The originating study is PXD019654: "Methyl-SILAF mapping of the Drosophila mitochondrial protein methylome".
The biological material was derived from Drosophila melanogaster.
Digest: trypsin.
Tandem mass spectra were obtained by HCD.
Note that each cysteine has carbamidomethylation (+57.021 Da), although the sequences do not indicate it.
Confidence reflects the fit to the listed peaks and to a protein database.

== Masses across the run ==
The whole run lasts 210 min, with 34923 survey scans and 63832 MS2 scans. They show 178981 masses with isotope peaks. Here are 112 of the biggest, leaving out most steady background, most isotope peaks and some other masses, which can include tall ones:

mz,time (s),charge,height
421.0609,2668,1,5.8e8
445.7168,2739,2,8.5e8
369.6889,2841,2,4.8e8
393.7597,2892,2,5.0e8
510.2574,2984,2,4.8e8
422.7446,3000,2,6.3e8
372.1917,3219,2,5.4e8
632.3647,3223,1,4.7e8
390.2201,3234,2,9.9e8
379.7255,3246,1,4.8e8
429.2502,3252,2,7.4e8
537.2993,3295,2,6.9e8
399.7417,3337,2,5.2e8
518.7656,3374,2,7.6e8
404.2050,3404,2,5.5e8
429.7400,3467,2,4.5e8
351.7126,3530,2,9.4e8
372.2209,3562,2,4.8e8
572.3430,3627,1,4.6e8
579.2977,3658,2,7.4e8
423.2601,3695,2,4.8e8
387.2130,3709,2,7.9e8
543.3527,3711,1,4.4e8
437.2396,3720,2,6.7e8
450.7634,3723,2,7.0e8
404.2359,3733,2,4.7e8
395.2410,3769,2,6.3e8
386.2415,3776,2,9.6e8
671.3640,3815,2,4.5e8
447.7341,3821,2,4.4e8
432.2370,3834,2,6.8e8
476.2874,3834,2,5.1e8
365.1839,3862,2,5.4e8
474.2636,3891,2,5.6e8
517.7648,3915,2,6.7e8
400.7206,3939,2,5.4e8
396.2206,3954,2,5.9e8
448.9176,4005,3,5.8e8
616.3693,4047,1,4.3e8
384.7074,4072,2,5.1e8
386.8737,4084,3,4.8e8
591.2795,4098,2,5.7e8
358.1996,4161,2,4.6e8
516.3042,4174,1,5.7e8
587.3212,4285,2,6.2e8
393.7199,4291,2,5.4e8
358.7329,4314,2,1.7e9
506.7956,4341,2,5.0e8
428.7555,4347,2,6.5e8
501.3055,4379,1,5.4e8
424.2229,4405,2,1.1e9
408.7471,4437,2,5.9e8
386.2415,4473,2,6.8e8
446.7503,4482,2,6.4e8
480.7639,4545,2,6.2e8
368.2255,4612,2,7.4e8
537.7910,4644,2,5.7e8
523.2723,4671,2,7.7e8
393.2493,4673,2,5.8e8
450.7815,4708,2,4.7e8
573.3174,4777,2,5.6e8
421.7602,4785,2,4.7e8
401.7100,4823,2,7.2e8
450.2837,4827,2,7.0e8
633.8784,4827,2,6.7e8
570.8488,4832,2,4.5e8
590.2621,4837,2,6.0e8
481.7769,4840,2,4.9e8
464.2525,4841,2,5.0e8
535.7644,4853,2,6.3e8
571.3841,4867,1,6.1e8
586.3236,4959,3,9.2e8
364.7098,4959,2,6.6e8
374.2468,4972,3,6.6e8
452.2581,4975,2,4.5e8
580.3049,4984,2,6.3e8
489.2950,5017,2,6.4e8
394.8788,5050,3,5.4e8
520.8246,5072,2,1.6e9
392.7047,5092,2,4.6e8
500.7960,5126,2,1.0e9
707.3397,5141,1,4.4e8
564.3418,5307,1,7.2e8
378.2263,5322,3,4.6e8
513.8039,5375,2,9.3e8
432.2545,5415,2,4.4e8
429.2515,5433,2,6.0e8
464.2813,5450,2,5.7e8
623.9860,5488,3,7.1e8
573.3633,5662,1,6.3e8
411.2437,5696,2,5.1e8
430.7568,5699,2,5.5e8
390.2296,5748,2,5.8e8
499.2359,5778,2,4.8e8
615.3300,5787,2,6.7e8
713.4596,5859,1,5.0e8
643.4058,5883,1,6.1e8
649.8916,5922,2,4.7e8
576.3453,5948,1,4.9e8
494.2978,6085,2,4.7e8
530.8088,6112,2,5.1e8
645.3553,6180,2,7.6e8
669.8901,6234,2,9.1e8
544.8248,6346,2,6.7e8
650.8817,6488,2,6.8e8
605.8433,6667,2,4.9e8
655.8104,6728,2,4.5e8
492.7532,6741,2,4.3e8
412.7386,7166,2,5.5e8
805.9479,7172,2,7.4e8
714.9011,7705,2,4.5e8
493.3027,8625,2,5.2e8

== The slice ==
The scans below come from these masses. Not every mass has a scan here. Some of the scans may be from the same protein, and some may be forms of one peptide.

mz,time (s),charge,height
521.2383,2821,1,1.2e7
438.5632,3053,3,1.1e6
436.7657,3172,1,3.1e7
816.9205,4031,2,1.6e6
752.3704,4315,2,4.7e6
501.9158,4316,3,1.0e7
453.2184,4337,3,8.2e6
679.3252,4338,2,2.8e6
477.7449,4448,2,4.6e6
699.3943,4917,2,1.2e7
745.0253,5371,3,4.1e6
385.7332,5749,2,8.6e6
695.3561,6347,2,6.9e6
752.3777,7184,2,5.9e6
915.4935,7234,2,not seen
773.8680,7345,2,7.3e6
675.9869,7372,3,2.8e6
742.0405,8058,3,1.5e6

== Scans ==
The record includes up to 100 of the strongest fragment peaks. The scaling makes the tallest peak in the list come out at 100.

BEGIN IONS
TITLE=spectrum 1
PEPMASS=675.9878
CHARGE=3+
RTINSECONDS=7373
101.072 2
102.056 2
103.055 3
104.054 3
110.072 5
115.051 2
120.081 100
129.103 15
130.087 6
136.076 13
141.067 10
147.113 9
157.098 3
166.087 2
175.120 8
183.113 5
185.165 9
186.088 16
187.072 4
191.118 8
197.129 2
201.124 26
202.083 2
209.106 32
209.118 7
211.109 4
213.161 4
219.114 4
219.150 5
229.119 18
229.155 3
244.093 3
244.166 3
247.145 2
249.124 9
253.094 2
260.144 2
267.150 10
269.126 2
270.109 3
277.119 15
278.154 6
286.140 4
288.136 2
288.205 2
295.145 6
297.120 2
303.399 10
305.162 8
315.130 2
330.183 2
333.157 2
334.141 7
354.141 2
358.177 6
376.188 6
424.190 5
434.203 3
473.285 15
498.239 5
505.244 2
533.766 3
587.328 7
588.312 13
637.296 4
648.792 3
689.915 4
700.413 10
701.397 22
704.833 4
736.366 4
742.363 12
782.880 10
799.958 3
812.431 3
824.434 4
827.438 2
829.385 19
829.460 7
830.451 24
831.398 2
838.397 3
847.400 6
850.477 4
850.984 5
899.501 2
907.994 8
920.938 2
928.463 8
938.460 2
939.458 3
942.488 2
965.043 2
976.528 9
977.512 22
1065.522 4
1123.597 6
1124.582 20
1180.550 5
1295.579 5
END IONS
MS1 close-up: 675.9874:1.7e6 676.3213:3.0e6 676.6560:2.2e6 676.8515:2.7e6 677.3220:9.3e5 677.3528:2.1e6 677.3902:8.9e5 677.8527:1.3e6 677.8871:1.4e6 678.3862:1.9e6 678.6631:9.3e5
Candidate: GGAFEGVIDDHVSPFGYMK (99%)
From: AT21416p (Past1, Q8T8W3)
Matched peaks: 147.113 -> y1 | 278.154 -> y2 | 498.239 -> y4 | 742.363 -> y6 | 928.463 -> y8 | 1065.522 -> y9 | 1180.550 -> y10 | 1295.579 -> y11 | 704.833 -> y12^2 | 782.880 -> y14^2 | 847.400 -> y15^2 | 920.938 -> y16^2 | 115.051 -> b2 | 186.088 -> b3 | 333.157 -> b4 | 129.103 -> y1-18 | 130.087 -> y1-17 | 260.144 -> y2-18 | 424.190 -> y3-17 | 838.397 -> y15-18^2 | 305.162 -> a4 | 286.140 -> internal EGV | 334.141 -> internal FEG | 102.056 -> imm E | 104.054 -> imm M | 110.072 -> imm H | 120.081 -> imm F | 136.076 -> imm Y

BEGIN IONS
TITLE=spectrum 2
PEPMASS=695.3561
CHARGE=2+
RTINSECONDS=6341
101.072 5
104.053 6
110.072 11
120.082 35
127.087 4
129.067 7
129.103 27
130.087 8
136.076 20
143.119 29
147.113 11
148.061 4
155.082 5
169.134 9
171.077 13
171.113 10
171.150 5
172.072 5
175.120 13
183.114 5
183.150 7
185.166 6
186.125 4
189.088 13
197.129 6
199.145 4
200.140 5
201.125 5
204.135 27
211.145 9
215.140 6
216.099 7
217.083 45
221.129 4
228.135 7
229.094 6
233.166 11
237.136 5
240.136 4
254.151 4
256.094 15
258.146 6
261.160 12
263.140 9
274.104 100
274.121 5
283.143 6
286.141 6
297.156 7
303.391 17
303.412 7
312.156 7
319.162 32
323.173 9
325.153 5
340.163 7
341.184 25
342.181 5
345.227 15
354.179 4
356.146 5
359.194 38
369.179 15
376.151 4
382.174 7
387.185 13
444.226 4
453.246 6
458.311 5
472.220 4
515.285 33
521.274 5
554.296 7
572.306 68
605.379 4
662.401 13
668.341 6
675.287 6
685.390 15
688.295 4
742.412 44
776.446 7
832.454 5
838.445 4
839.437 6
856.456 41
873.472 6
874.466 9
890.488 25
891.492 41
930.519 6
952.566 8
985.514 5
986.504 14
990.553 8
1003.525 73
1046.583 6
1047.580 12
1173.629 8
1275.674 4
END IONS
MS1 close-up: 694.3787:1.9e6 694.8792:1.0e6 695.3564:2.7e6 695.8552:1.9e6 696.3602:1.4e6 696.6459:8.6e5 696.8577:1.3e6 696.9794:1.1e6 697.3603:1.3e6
Candidate: TDGIFNGLGPVDGK (99%)
From: AT21416p (Past1, Q8T8W3)
Matched peaks: 147.113 -> y1 | 204.135 -> y2 | 319.162 -> y3 | 515.285 -> y5 | 572.306 -> y6 | 685.390 -> y7 | 742.412 -> y8 | 856.456 -> y9 | 1003.525 -> y10 | 1173.629 -> y12 | 217.083 -> b2 | 274.104 -> b3 | 387.185 -> b4 | 129.103 -> y1-18 | 130.087 -> y1-17 | 186.125 -> y2-18 | 554.296 -> y6-18 | 838.445 -> y9-18 | 985.514 -> y10-18 | 986.504 -> y10-17 | 256.094 -> b3-18 | 369.179 -> b4-18 | 688.295 -> b7-17 | 189.088 -> a2 | 359.194 -> a4 | 127.087 -> internal GP-28 | 155.082 -> internal GP | 169.134 -> internal PV-28 | 172.072 -> internal NG | 197.129 -> internal PV | 233.166 -> internal IF-28 | 254.151 -> internal GPV | 261.160 -> internal IF | 286.141 -> internal DGI | 312.156 -> internal PVD | 120.082 -> imm F
Likely co-fragmented peptide: LGGNGVNNGFLGLR, 2+, precursor 694.38. Ions: 171.113 -> b2 | 175.120 -> y1 | 228.135 -> b3 | 342.181 -> b4 | 345.227 -> y3 | 458.311 -> y4 | 605.379 -> y5 | 662.401 -> y6 | 776.446 -> y7 | 890.488 -> y8 | 1046.583 -> y10

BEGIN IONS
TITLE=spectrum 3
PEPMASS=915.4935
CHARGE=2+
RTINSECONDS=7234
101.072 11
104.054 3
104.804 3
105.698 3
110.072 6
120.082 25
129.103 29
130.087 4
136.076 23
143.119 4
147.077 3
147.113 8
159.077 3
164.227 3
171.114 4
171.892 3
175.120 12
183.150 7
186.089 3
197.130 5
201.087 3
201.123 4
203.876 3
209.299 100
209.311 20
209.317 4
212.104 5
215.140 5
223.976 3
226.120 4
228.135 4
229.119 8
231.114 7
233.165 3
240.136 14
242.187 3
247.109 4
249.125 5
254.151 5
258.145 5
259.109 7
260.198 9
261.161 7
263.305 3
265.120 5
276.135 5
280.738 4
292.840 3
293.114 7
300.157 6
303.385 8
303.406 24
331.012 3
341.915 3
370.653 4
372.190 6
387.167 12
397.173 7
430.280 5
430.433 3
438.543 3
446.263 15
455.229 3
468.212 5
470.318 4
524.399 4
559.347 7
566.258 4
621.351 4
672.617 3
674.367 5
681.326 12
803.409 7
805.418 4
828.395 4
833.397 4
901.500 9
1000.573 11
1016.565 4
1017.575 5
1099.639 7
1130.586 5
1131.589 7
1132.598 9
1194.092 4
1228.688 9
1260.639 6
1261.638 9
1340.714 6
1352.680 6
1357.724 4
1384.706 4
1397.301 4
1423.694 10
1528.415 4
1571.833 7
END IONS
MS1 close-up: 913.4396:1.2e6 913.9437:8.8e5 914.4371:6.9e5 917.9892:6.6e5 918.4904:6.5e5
Candidate: EKNTQEVVENVIGELK picked at isotope +1 (98%)
From: AT21416p (Past1, Q8T8W3)
Matched peaks: 147.113 -> y1 | 260.198 -> y2 | 446.263 -> y4 | 559.347 -> y5 | 901.500 -> y8 | 1000.573 -> y9 | 1099.639 -> y10 | 1228.688 -> y11 | 1571.833 -> y14 | 258.145 -> b2 | 372.190 -> b3 | 129.103 -> y1-18 | 130.087 -> y1-17 | 242.187 -> y2-18 | 240.136 -> b2-18 | 455.229 -> b4-18 | 101.072 -> imm Q

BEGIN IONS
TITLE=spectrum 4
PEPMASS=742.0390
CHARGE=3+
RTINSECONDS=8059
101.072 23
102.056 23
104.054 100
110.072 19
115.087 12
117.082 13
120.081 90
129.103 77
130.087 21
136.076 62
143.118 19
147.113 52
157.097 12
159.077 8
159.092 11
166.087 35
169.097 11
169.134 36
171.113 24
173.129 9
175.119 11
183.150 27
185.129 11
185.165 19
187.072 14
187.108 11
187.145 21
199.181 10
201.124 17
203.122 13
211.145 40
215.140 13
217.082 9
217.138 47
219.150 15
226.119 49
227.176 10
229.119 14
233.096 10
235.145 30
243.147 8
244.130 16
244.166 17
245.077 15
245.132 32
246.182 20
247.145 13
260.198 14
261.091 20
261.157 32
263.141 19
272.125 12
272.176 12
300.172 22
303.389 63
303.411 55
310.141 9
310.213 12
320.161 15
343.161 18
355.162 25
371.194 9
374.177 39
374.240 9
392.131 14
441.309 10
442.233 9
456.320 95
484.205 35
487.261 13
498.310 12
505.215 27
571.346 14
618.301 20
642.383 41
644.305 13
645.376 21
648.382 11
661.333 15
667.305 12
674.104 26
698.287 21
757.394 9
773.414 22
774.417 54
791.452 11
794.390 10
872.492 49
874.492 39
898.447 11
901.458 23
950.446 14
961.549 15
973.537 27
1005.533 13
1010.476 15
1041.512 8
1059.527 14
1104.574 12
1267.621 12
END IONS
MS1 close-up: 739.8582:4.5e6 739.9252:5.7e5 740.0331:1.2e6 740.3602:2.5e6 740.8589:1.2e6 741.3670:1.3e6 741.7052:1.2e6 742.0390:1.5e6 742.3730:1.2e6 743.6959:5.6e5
Candidate: LMEMIPQEEM(ox)TMVADPIVK picked at isotope +3 (85%)
From: AT21416p (Past1, Q8T8W3)
Matched peaks: 147.113 -> y1 | 246.182 -> y2 | 456.320 -> y4 | 571.346 -> y5 | 642.383 -> y6 | 872.492 -> y8 | 973.537 -> y9 | 245.132 -> b2 | 374.177 -> b3 | 505.215 -> b4 | 618.301 -> b5 | 129.103 -> y1-18 | 130.087 -> y1-17 | 217.138 -> a2 | 310.213 -> internal PIV | 355.162 -> internal PQE | 392.131 -> internal MEM | 484.205 -> internal PQEE | 101.072 -> imm Q | 102.056 -> imm E | 104.054 -> imm M

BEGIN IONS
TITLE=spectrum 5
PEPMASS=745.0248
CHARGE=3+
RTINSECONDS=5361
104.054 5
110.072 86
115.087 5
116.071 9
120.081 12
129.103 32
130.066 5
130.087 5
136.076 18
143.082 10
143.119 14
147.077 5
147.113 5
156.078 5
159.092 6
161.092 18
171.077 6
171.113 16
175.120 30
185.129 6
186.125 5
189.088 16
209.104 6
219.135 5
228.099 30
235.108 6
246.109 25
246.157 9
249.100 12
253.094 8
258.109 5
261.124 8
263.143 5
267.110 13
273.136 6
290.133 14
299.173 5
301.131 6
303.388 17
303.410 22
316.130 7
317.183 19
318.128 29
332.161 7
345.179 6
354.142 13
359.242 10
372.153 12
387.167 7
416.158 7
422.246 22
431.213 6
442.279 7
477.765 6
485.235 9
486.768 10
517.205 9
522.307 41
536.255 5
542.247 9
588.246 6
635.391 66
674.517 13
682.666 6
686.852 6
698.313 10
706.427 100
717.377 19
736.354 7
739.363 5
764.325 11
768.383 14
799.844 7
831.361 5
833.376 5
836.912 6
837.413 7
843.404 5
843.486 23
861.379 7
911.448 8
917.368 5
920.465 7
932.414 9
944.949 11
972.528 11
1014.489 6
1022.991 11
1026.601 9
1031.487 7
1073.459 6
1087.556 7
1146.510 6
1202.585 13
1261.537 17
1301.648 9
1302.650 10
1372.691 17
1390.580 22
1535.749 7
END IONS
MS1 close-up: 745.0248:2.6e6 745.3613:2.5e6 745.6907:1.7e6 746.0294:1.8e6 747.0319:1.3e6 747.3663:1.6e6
Candidate: TSGVTDHYAVDDEHALYLAR (75%)
Matched peaks: 175.120 -> y1 | 246.157 -> y2 | 359.242 -> y3 | 522.307 -> y4 | 635.391 -> y5 | 706.427 -> y6 | 843.486 -> y7 | 422.246 -> y7^2 | 972.528 -> y8 | 486.768 -> y8^2 | 1087.556 -> y9 | 1202.585 -> y10 | 1301.648 -> y11 | 1372.691 -> y12 | 686.852 -> y12^2 | 1535.749 -> y13 | 768.383 -> y13^2 | 836.912 -> y14^2 | 944.949 -> y16^2 | 1022.991 -> y18^2 | 189.088 -> b2 | 246.109 -> b3 | 345.179 -> b4 | 698.313 -> b7 | 861.379 -> b8 | 932.414 -> b9 | 1031.487 -> b10 | 1146.510 -> b11 | 1261.537 -> b12 | 1390.580 -> b13 | 764.325 -> b14^2 | 799.844 -> b15^2 | 477.765 -> y8-18^2 | 1014.489 -> y18-17^2 | 171.077 -> b2-18 | 228.099 -> b3-18 | 161.092 -> a2 | 317.183 -> a4 | 833.376 -> a8 | 143.119 -> internal AV-28 | 171.113 -> internal AV | 185.129 -> internal AL | 209.104 -> internal HA | 235.108 -> internal YA | 249.100 -> internal EH-18 | 253.094 -> internal DH | 267.110 -> internal EH | 273.136 -> internal HY-28 | 301.131 -> internal HY | 354.142 -> internal TDH | 416.158 -> internal DHY | 517.205 -> internal TDHY | 110.072 -> imm H | 136.076 -> imm Y | 837.413 -> y14^2 M+1 | 1302.650 -> y11 M+1

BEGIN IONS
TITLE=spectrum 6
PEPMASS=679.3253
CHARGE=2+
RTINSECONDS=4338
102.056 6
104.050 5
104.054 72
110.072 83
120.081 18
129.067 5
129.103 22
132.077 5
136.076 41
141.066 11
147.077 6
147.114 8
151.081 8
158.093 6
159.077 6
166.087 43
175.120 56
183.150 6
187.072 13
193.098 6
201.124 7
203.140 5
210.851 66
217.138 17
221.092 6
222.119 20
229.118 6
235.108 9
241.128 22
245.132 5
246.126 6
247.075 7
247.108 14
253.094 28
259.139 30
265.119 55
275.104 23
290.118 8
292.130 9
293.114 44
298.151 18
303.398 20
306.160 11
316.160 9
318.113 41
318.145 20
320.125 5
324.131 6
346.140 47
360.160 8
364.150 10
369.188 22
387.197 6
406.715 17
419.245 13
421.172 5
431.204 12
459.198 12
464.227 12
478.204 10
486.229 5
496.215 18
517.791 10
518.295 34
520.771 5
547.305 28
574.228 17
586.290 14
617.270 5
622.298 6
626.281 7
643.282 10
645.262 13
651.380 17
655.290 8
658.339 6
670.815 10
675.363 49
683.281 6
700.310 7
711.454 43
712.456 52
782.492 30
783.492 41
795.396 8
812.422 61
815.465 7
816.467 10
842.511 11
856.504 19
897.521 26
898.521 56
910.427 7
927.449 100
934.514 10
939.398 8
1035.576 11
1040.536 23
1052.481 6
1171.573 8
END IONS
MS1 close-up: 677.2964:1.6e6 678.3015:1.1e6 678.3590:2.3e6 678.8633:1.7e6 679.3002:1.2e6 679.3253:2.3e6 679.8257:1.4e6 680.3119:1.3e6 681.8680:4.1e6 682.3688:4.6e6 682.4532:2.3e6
Candidate: ADMIDHQQLMR (99%)
From: AT21416p (Past1, Q8T8W3)
Matched peaks: 175.120 -> y1 | 306.160 -> y2 | 419.245 -> y3 | 547.305 -> y4 | 675.363 -> y5 | 812.422 -> y6 | 406.715 -> y6^2 | 927.449 -> y7 | 464.227 -> y7^2 | 1040.536 -> y8 | 520.771 -> y8^2 | 1171.573 -> y9 | 586.290 -> y9^2 | 187.072 -> b2 | 318.113 -> b3 | 683.281 -> b6 | 939.398 -> b8 | 1052.481 -> b9 | 158.093 -> y1-17 | 658.339 -> y5-17 | 795.396 -> y6-17 | 910.427 -> y7-17 | 159.077 -> a2 | 290.118 -> a3 | 655.290 -> a6 | 670.815 -> precursor-17^2 | 360.160 -> internal DMI | 104.054 -> imm M | 110.072 -> imm H

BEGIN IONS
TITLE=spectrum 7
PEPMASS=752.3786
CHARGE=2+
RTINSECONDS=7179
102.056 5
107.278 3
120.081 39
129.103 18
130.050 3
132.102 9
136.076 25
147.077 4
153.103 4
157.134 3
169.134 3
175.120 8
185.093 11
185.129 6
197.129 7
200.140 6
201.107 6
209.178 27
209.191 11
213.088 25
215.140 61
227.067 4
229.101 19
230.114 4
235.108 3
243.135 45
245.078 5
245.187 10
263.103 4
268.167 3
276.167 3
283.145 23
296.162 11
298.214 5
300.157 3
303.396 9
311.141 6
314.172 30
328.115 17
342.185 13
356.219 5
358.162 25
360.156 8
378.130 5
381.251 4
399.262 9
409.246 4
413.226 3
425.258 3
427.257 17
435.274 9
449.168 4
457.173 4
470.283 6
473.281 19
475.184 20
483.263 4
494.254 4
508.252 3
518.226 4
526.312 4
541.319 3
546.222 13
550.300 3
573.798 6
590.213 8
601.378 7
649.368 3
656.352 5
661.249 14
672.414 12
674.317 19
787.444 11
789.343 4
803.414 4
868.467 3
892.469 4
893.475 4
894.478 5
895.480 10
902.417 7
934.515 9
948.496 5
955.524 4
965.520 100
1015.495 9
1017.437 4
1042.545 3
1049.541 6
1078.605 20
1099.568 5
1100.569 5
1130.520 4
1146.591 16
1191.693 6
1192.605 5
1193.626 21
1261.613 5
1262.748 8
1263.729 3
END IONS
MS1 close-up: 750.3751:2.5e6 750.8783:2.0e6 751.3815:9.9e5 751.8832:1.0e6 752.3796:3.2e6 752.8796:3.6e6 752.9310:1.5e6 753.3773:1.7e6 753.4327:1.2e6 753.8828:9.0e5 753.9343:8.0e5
Candidate: LEDPDFDAKPMIL (99%)
From: AT21416p (Past1, Q8T8W3)
Matched peaks: 132.102 -> y1 | 245.187 -> y2 | 473.281 -> y4 | 601.378 -> y5 | 672.414 -> y6 | 787.444 -> y7 | 934.515 -> y8 | 1049.541 -> y9 | 1146.591 -> y10 | 573.798 -> y10^2 | 1261.613 -> y11 | 243.135 -> b2 | 358.162 -> b3 | 215.140 -> a2 | 328.115 -> internal DPD | 342.185 -> internal PMI | 360.156 -> internal PDF | 378.130 -> internal DFD | 449.168 -> internal DFDA | 470.283 -> internal KPMI | 475.184 -> internal DPDF | 546.222 -> internal PDFDA | 674.317 -> internal PDFDAK | 102.056 -> imm E | 120.081 -> imm F

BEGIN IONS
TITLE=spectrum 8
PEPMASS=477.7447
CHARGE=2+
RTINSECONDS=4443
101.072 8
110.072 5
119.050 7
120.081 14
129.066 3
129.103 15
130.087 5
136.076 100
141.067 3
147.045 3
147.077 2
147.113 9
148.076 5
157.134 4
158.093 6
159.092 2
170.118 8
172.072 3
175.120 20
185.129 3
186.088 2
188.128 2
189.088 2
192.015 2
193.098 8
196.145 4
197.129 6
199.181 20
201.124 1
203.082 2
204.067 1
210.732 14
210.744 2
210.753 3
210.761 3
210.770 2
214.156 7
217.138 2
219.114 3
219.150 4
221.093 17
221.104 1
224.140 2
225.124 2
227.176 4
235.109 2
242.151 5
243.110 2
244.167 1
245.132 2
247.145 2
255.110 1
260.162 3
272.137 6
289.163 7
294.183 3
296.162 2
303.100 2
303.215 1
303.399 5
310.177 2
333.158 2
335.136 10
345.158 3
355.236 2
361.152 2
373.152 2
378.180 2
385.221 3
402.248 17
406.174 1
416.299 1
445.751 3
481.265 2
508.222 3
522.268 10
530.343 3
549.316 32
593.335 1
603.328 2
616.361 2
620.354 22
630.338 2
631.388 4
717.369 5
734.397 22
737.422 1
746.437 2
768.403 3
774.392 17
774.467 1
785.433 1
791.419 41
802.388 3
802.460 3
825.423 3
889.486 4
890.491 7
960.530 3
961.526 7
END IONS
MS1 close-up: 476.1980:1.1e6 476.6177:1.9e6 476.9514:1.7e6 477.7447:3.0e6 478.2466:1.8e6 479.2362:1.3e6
Candidate: YGNAFLNR (99%)
From: AT21416p (Past1, Q8T8W3)
Matched peaks: 175.120 -> y1 | 289.163 -> y2 | 402.248 -> y3 | 549.316 -> y4 | 620.354 -> y5 | 734.397 -> y6 | 791.419 -> y7 | 221.093 -> b2 | 335.136 -> b3 | 406.174 -> b4 | 158.093 -> y1-17 | 272.137 -> y2-17 | 385.221 -> y3-17 | 603.328 -> y5-17 | 717.369 -> y6-17 | 774.392 -> y7-17 | 203.082 -> b2-18 | 193.098 -> a2 | 378.180 -> a4 | 172.072 -> internal GN | 186.088 -> internal NA | 219.114 -> internal AF | 243.110 -> internal GNA | 333.158 -> internal NAF | 120.081 -> imm F | 136.076 -> imm Y
Likely co-fragmented peptide: LIQLASGNTNLKR, 3+, precursor 476.62. Ions: 227.176 -> b2 | 303.215 -> y2 | 355.236 -> b3 | 416.299 -> y3 | 530.343 -> y4 | 631.388 -> y5 | 802.460 -> y7 | 889.486 -> y8 | 960.530 -> y9

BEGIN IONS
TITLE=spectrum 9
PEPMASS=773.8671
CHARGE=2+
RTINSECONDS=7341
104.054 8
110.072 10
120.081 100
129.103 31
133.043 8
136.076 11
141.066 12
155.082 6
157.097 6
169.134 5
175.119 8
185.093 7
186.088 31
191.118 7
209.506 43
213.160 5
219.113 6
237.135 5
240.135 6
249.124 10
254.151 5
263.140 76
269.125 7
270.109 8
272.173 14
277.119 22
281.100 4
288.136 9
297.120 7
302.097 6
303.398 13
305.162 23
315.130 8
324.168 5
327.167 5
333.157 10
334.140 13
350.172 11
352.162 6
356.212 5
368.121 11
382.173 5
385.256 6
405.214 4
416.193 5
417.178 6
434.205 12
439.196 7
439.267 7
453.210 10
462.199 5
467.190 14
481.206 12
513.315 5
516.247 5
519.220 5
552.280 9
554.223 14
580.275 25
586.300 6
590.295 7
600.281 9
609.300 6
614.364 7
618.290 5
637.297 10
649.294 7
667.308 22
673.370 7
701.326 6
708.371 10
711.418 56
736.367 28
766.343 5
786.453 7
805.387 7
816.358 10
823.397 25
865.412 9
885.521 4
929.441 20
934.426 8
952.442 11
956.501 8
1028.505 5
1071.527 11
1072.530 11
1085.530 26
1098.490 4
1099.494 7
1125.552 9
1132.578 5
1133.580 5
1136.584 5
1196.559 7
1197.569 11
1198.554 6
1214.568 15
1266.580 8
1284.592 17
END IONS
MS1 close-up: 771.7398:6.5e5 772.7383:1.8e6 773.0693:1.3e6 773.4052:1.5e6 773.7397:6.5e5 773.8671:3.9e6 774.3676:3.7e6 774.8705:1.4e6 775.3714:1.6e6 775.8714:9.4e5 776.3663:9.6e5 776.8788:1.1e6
Against scan 1, this peptide measures about 479.22 Da lighter. The peaks in common include scan 1's b3 and b4. Shifted by that mass: that scan's y6 to 263.140 (y2 here), y9 to 586.300 (y5 here), y10 to 701.326 (y6 here), y11 to 816.358 (y7 here).
Candidate: GGAFEGVIDDHVSPF (99%)
From: AT21416p (Past1, Q8T8W3)
Matched peaks: 263.140 -> y2 | 350.172 -> y3 | 586.300 -> y5 | 701.326 -> y6 | 816.358 -> y7 | 929.441 -> y8 | 1028.505 -> y9 | 1085.530 -> y10 | 1214.568 -> y11 | 186.088 -> b3 | 333.157 -> b4 | 462.199 -> b5 | 519.220 -> b6 | 618.290 -> b7 | 1098.490 -> b11 | 1284.592 -> b13 | 1196.559 -> y11-18 | 600.281 -> b7-18 | 1266.580 -> b13-18 | 305.162 -> a4 | 434.205 -> a5 | 590.295 -> a7 | 324.168 -> internal HVS | 334.140 -> internal FEG | 352.162 -> internal DHV | 368.121 -> internal DDH | 439.196 -> internal DHVS | 467.190 -> internal DDHV | 481.206 -> internal IDDH | 110.072 -> imm H | 120.081 -> imm F

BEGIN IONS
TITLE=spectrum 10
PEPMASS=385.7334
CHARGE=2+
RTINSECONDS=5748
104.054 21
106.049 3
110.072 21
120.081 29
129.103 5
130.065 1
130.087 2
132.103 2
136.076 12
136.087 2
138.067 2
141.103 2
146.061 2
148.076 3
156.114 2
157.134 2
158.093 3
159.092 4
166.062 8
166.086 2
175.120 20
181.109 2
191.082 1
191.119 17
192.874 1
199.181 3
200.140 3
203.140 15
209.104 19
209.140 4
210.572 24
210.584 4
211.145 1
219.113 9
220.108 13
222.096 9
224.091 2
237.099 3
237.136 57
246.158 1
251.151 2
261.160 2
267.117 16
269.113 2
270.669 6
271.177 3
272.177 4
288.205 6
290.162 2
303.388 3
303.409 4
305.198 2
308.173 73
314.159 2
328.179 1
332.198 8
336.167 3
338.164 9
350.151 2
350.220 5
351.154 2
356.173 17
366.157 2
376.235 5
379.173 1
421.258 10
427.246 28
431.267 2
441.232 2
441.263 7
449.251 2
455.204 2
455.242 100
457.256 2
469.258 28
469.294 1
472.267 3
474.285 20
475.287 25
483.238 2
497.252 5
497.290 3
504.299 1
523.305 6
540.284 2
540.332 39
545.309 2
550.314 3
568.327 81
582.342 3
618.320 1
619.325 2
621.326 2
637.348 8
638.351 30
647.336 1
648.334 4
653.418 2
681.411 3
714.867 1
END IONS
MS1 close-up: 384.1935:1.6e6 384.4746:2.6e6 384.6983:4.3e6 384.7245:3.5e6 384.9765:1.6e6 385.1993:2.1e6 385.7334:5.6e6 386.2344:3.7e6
Candidate: VHAFIIA (90%)
From: AT21416p (Past1, Q8T8W3)
Matched peaks: 203.140 -> y2 | 237.136 -> b2 | 308.173 -> b3 | 455.242 -> b4 | 568.327 -> b5 | 681.411 -> b6 | 290.162 -> b3-18 | 550.314 -> b5-18 | 209.140 -> a2 | 427.246 -> a4 | 540.332 -> a5 | 653.418 -> a6 | 181.109 -> internal HA-28 | 191.119 -> internal AF-28 | 209.104 -> internal HA | 219.113 -> internal AF | 261.160 -> internal FI | 332.198 -> internal AFI | 356.173 -> internal HAF | 469.258 -> internal HAFI | 110.072 -> imm H | 120.081 -> imm F

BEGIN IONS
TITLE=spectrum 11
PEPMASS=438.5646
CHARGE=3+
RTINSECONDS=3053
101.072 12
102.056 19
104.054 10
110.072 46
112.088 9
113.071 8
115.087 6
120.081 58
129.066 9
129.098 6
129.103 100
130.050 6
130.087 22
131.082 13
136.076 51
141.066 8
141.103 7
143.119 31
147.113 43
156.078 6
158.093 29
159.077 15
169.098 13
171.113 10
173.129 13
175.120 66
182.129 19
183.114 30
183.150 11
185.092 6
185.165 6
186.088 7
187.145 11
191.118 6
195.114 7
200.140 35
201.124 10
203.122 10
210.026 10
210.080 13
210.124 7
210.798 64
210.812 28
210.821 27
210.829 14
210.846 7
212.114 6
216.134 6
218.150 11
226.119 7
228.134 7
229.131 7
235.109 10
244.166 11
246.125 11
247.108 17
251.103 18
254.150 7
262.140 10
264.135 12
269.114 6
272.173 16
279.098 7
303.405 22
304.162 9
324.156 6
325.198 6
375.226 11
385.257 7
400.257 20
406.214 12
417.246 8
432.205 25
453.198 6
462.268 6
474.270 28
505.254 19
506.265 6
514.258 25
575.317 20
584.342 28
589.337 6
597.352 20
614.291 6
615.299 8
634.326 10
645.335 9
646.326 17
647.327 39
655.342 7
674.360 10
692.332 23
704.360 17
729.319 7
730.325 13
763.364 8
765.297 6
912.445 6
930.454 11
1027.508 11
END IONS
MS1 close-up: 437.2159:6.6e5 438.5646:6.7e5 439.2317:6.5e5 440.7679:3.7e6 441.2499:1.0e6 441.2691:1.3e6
Candidate: ASKPPEETGLER (99%)
From: Complex I assembly factor TIMMDC1, mitochondrial (Timmdc1, P81928)
Matched peaks: 175.120 -> y1 | 304.162 -> y2 | 417.246 -> y3 | 474.270 -> y4 | 575.317 -> y5 | 704.360 -> y6 | 930.454 -> y8 | 1027.508 -> y9 | 514.258 -> y9^2 | 159.077 -> b2 | 158.093 -> y1-17 | 912.445 -> y8-18 | 505.254 -> y9-18^2 | 141.066 -> b2-18 | 131.082 -> a2 | 102.056 -> imm E | 112.088 -> imm R-17

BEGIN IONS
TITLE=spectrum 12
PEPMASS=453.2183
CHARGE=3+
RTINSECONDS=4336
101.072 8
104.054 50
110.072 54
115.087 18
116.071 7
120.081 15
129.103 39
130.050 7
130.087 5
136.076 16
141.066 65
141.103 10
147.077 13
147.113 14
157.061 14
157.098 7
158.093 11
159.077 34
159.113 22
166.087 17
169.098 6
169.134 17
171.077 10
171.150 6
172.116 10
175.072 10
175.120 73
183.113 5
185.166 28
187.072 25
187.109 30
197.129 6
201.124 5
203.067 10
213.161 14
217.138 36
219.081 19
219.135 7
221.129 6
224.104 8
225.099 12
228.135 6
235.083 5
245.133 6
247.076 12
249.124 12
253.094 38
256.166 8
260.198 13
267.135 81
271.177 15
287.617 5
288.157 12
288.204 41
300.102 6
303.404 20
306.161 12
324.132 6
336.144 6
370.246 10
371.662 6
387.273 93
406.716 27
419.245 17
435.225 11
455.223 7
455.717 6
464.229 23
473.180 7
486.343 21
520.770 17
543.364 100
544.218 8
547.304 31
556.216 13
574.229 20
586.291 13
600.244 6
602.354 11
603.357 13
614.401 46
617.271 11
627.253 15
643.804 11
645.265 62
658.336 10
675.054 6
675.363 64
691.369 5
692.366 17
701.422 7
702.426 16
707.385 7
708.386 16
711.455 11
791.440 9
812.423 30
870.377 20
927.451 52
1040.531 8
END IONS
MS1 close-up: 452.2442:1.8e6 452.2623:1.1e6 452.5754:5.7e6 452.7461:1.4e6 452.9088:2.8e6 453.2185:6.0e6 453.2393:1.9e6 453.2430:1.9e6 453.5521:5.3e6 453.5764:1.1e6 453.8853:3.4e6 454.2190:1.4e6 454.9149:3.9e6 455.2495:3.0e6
The same neutral mass as scan 6, in a different charge state and at about the same time. The peaks in common include that scan's y5, y6, y6^2, y7, y7^2, y8, y8^2 and y9^2.
Candidate: ADMIDHQQLMR (99%)
From: AT21416p (Past1, Q8T8W3)
Matched peaks: 175.120 -> y1 | 306.161 -> y2 | 419.245 -> y3 | 547.304 -> y4 | 675.363 -> y5 | 812.423 -> y6 | 406.716 -> y6^2 | 927.451 -> y7 | 464.229 -> y7^2 | 1040.531 -> y8 | 520.770 -> y8^2 | 586.291 -> y9^2 | 643.804 -> y10^2 | 187.072 -> b2 | 158.093 -> y1-17 | 658.336 -> y5-17 | 455.223 -> y7-18^2 | 455.717 -> y7-17^2 | 300.102 -> b3-18 | 159.077 -> a2 | 101.072 -> imm Q | 104.054 -> imm M | 110.072 -> imm H

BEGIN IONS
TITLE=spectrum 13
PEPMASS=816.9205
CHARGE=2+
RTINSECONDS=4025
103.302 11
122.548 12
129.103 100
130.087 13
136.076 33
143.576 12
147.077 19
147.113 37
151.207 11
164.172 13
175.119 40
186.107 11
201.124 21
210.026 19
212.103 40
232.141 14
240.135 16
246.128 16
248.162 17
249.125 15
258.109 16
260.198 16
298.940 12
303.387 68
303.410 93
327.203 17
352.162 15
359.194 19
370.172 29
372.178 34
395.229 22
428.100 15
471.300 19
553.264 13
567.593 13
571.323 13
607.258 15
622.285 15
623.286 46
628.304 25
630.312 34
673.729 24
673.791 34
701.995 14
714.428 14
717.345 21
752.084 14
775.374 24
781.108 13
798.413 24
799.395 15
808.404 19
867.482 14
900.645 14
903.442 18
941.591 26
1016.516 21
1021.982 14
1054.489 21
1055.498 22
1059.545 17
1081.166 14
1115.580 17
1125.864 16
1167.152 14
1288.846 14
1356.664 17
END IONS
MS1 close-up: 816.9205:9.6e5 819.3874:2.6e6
Candidate: KMQEVLQHQDFTK picked at isotope +1 (90%)
From: AT21416p (Past1, Q8T8W3)
Matched peaks: 147.113 -> y1 | 248.162 -> y2 | 395.229 -> y3 | 775.374 -> y6 | 1016.516 -> y8 | 1115.580 -> y9 | 129.103 -> y1-18 | 130.087 -> y1-17

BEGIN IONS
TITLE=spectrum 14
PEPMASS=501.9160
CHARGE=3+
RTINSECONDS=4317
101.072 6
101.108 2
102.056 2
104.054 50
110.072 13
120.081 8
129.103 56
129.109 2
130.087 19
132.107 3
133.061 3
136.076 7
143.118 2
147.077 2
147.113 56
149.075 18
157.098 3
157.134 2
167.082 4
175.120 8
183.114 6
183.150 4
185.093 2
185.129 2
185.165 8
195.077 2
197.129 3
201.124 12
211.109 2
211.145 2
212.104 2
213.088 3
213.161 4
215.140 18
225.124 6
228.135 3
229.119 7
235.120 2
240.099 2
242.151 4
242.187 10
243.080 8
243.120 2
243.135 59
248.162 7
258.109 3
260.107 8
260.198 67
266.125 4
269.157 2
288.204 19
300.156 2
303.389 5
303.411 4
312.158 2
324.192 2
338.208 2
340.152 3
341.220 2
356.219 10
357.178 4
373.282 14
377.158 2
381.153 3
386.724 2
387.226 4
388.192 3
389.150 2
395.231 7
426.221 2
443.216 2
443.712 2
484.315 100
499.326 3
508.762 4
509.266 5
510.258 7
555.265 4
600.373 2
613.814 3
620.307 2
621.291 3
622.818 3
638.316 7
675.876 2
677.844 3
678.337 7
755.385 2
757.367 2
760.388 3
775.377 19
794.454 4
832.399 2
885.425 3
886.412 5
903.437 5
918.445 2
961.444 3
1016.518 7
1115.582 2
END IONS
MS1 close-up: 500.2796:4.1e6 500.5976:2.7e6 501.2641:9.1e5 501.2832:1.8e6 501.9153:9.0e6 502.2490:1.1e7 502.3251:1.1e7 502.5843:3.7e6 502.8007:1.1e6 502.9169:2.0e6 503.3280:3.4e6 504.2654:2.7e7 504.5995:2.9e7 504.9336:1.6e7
Candidate: MQEVLQHQDFTK (99%)
From: AT21416p (Past1, Q8T8W3)
Matched peaks: 147.113 -> y1 | 248.162 -> y2 | 395.231 -> y3 | 510.258 -> y4 | 638.316 -> y5 | 775.377 -> y6 | 388.192 -> y6^2 | 903.437 -> y7 | 1016.518 -> y8 | 508.762 -> y8^2 | 1115.582 -> y9 | 622.818 -> y10^2 | 260.107 -> b2 | 389.150 -> b3 | 129.103 -> y1-18 | 130.087 -> y1-17 | 620.307 -> y5-18 | 621.291 -> y5-17 | 757.367 -> y6-18 | 885.425 -> y7-18 | 886.412 -> y7-17 | 443.216 -> y7-18^2 | 443.712 -> y7-17^2 | 613.814 -> y10-18^2 | 677.844 -> y11-18^2 | 678.337 -> y11-17^2 | 243.080 -> b2-17 | 341.220 -> internal VLQ | 357.178 -> internal QEV | 381.153 -> internal HQD | 101.072 -> imm Q | 101.108 -> imm K | 102.056 -> imm E | 104.054 -> imm M | 110.072 -> imm H | 120.081 -> imm F | 509.266 -> y8^2 M+1

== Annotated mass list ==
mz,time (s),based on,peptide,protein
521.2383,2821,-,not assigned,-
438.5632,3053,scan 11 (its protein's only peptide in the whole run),ASKPPEETGLER,Timmdc1 (rests on one peptide)
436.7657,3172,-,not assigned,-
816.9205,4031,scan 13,KMQEVLQHQDFTK picked at isotope +1,Past1
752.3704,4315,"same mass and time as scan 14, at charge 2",MQEVLQHQDFTK,Past1
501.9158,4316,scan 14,MQEVLQHQDFTK,Past1
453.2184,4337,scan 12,ADMIDHQQLMR,Past1
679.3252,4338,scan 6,ADMIDHQQLMR,Past1
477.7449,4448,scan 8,YGNAFLNR,Past1
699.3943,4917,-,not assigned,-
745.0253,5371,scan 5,TSGVTDHYAVDDEHALYLAR (uncertain),-
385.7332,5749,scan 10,VHAFIIA,Past1
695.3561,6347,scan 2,TDGIFNGLGPVDGK,Past1
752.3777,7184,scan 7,LEDPDFDAKPMIL,Past1
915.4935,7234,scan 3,EKNTQEVVENVIGELK picked at isotope +1,Past1
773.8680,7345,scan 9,GGAFEGVIDDHVSPF,Past1
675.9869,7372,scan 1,GGAFEGVIDDHVSPFGYMK,Past1
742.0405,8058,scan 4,LMEMIPQEEM(ox)TMVADPIVK picked at isotope +3,Past1

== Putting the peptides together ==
- Scans 1, 2, 3, 4, 6, 7, 8, 9, 10, 12, 13 and 14: 11 peptides of AT21416p (Past1, Q8T8W3). These scans cover residues 14-29, 53-65, 131-138, 224-234, 309-315, 361-373, 396-433 and 455-468 of its 540 residues.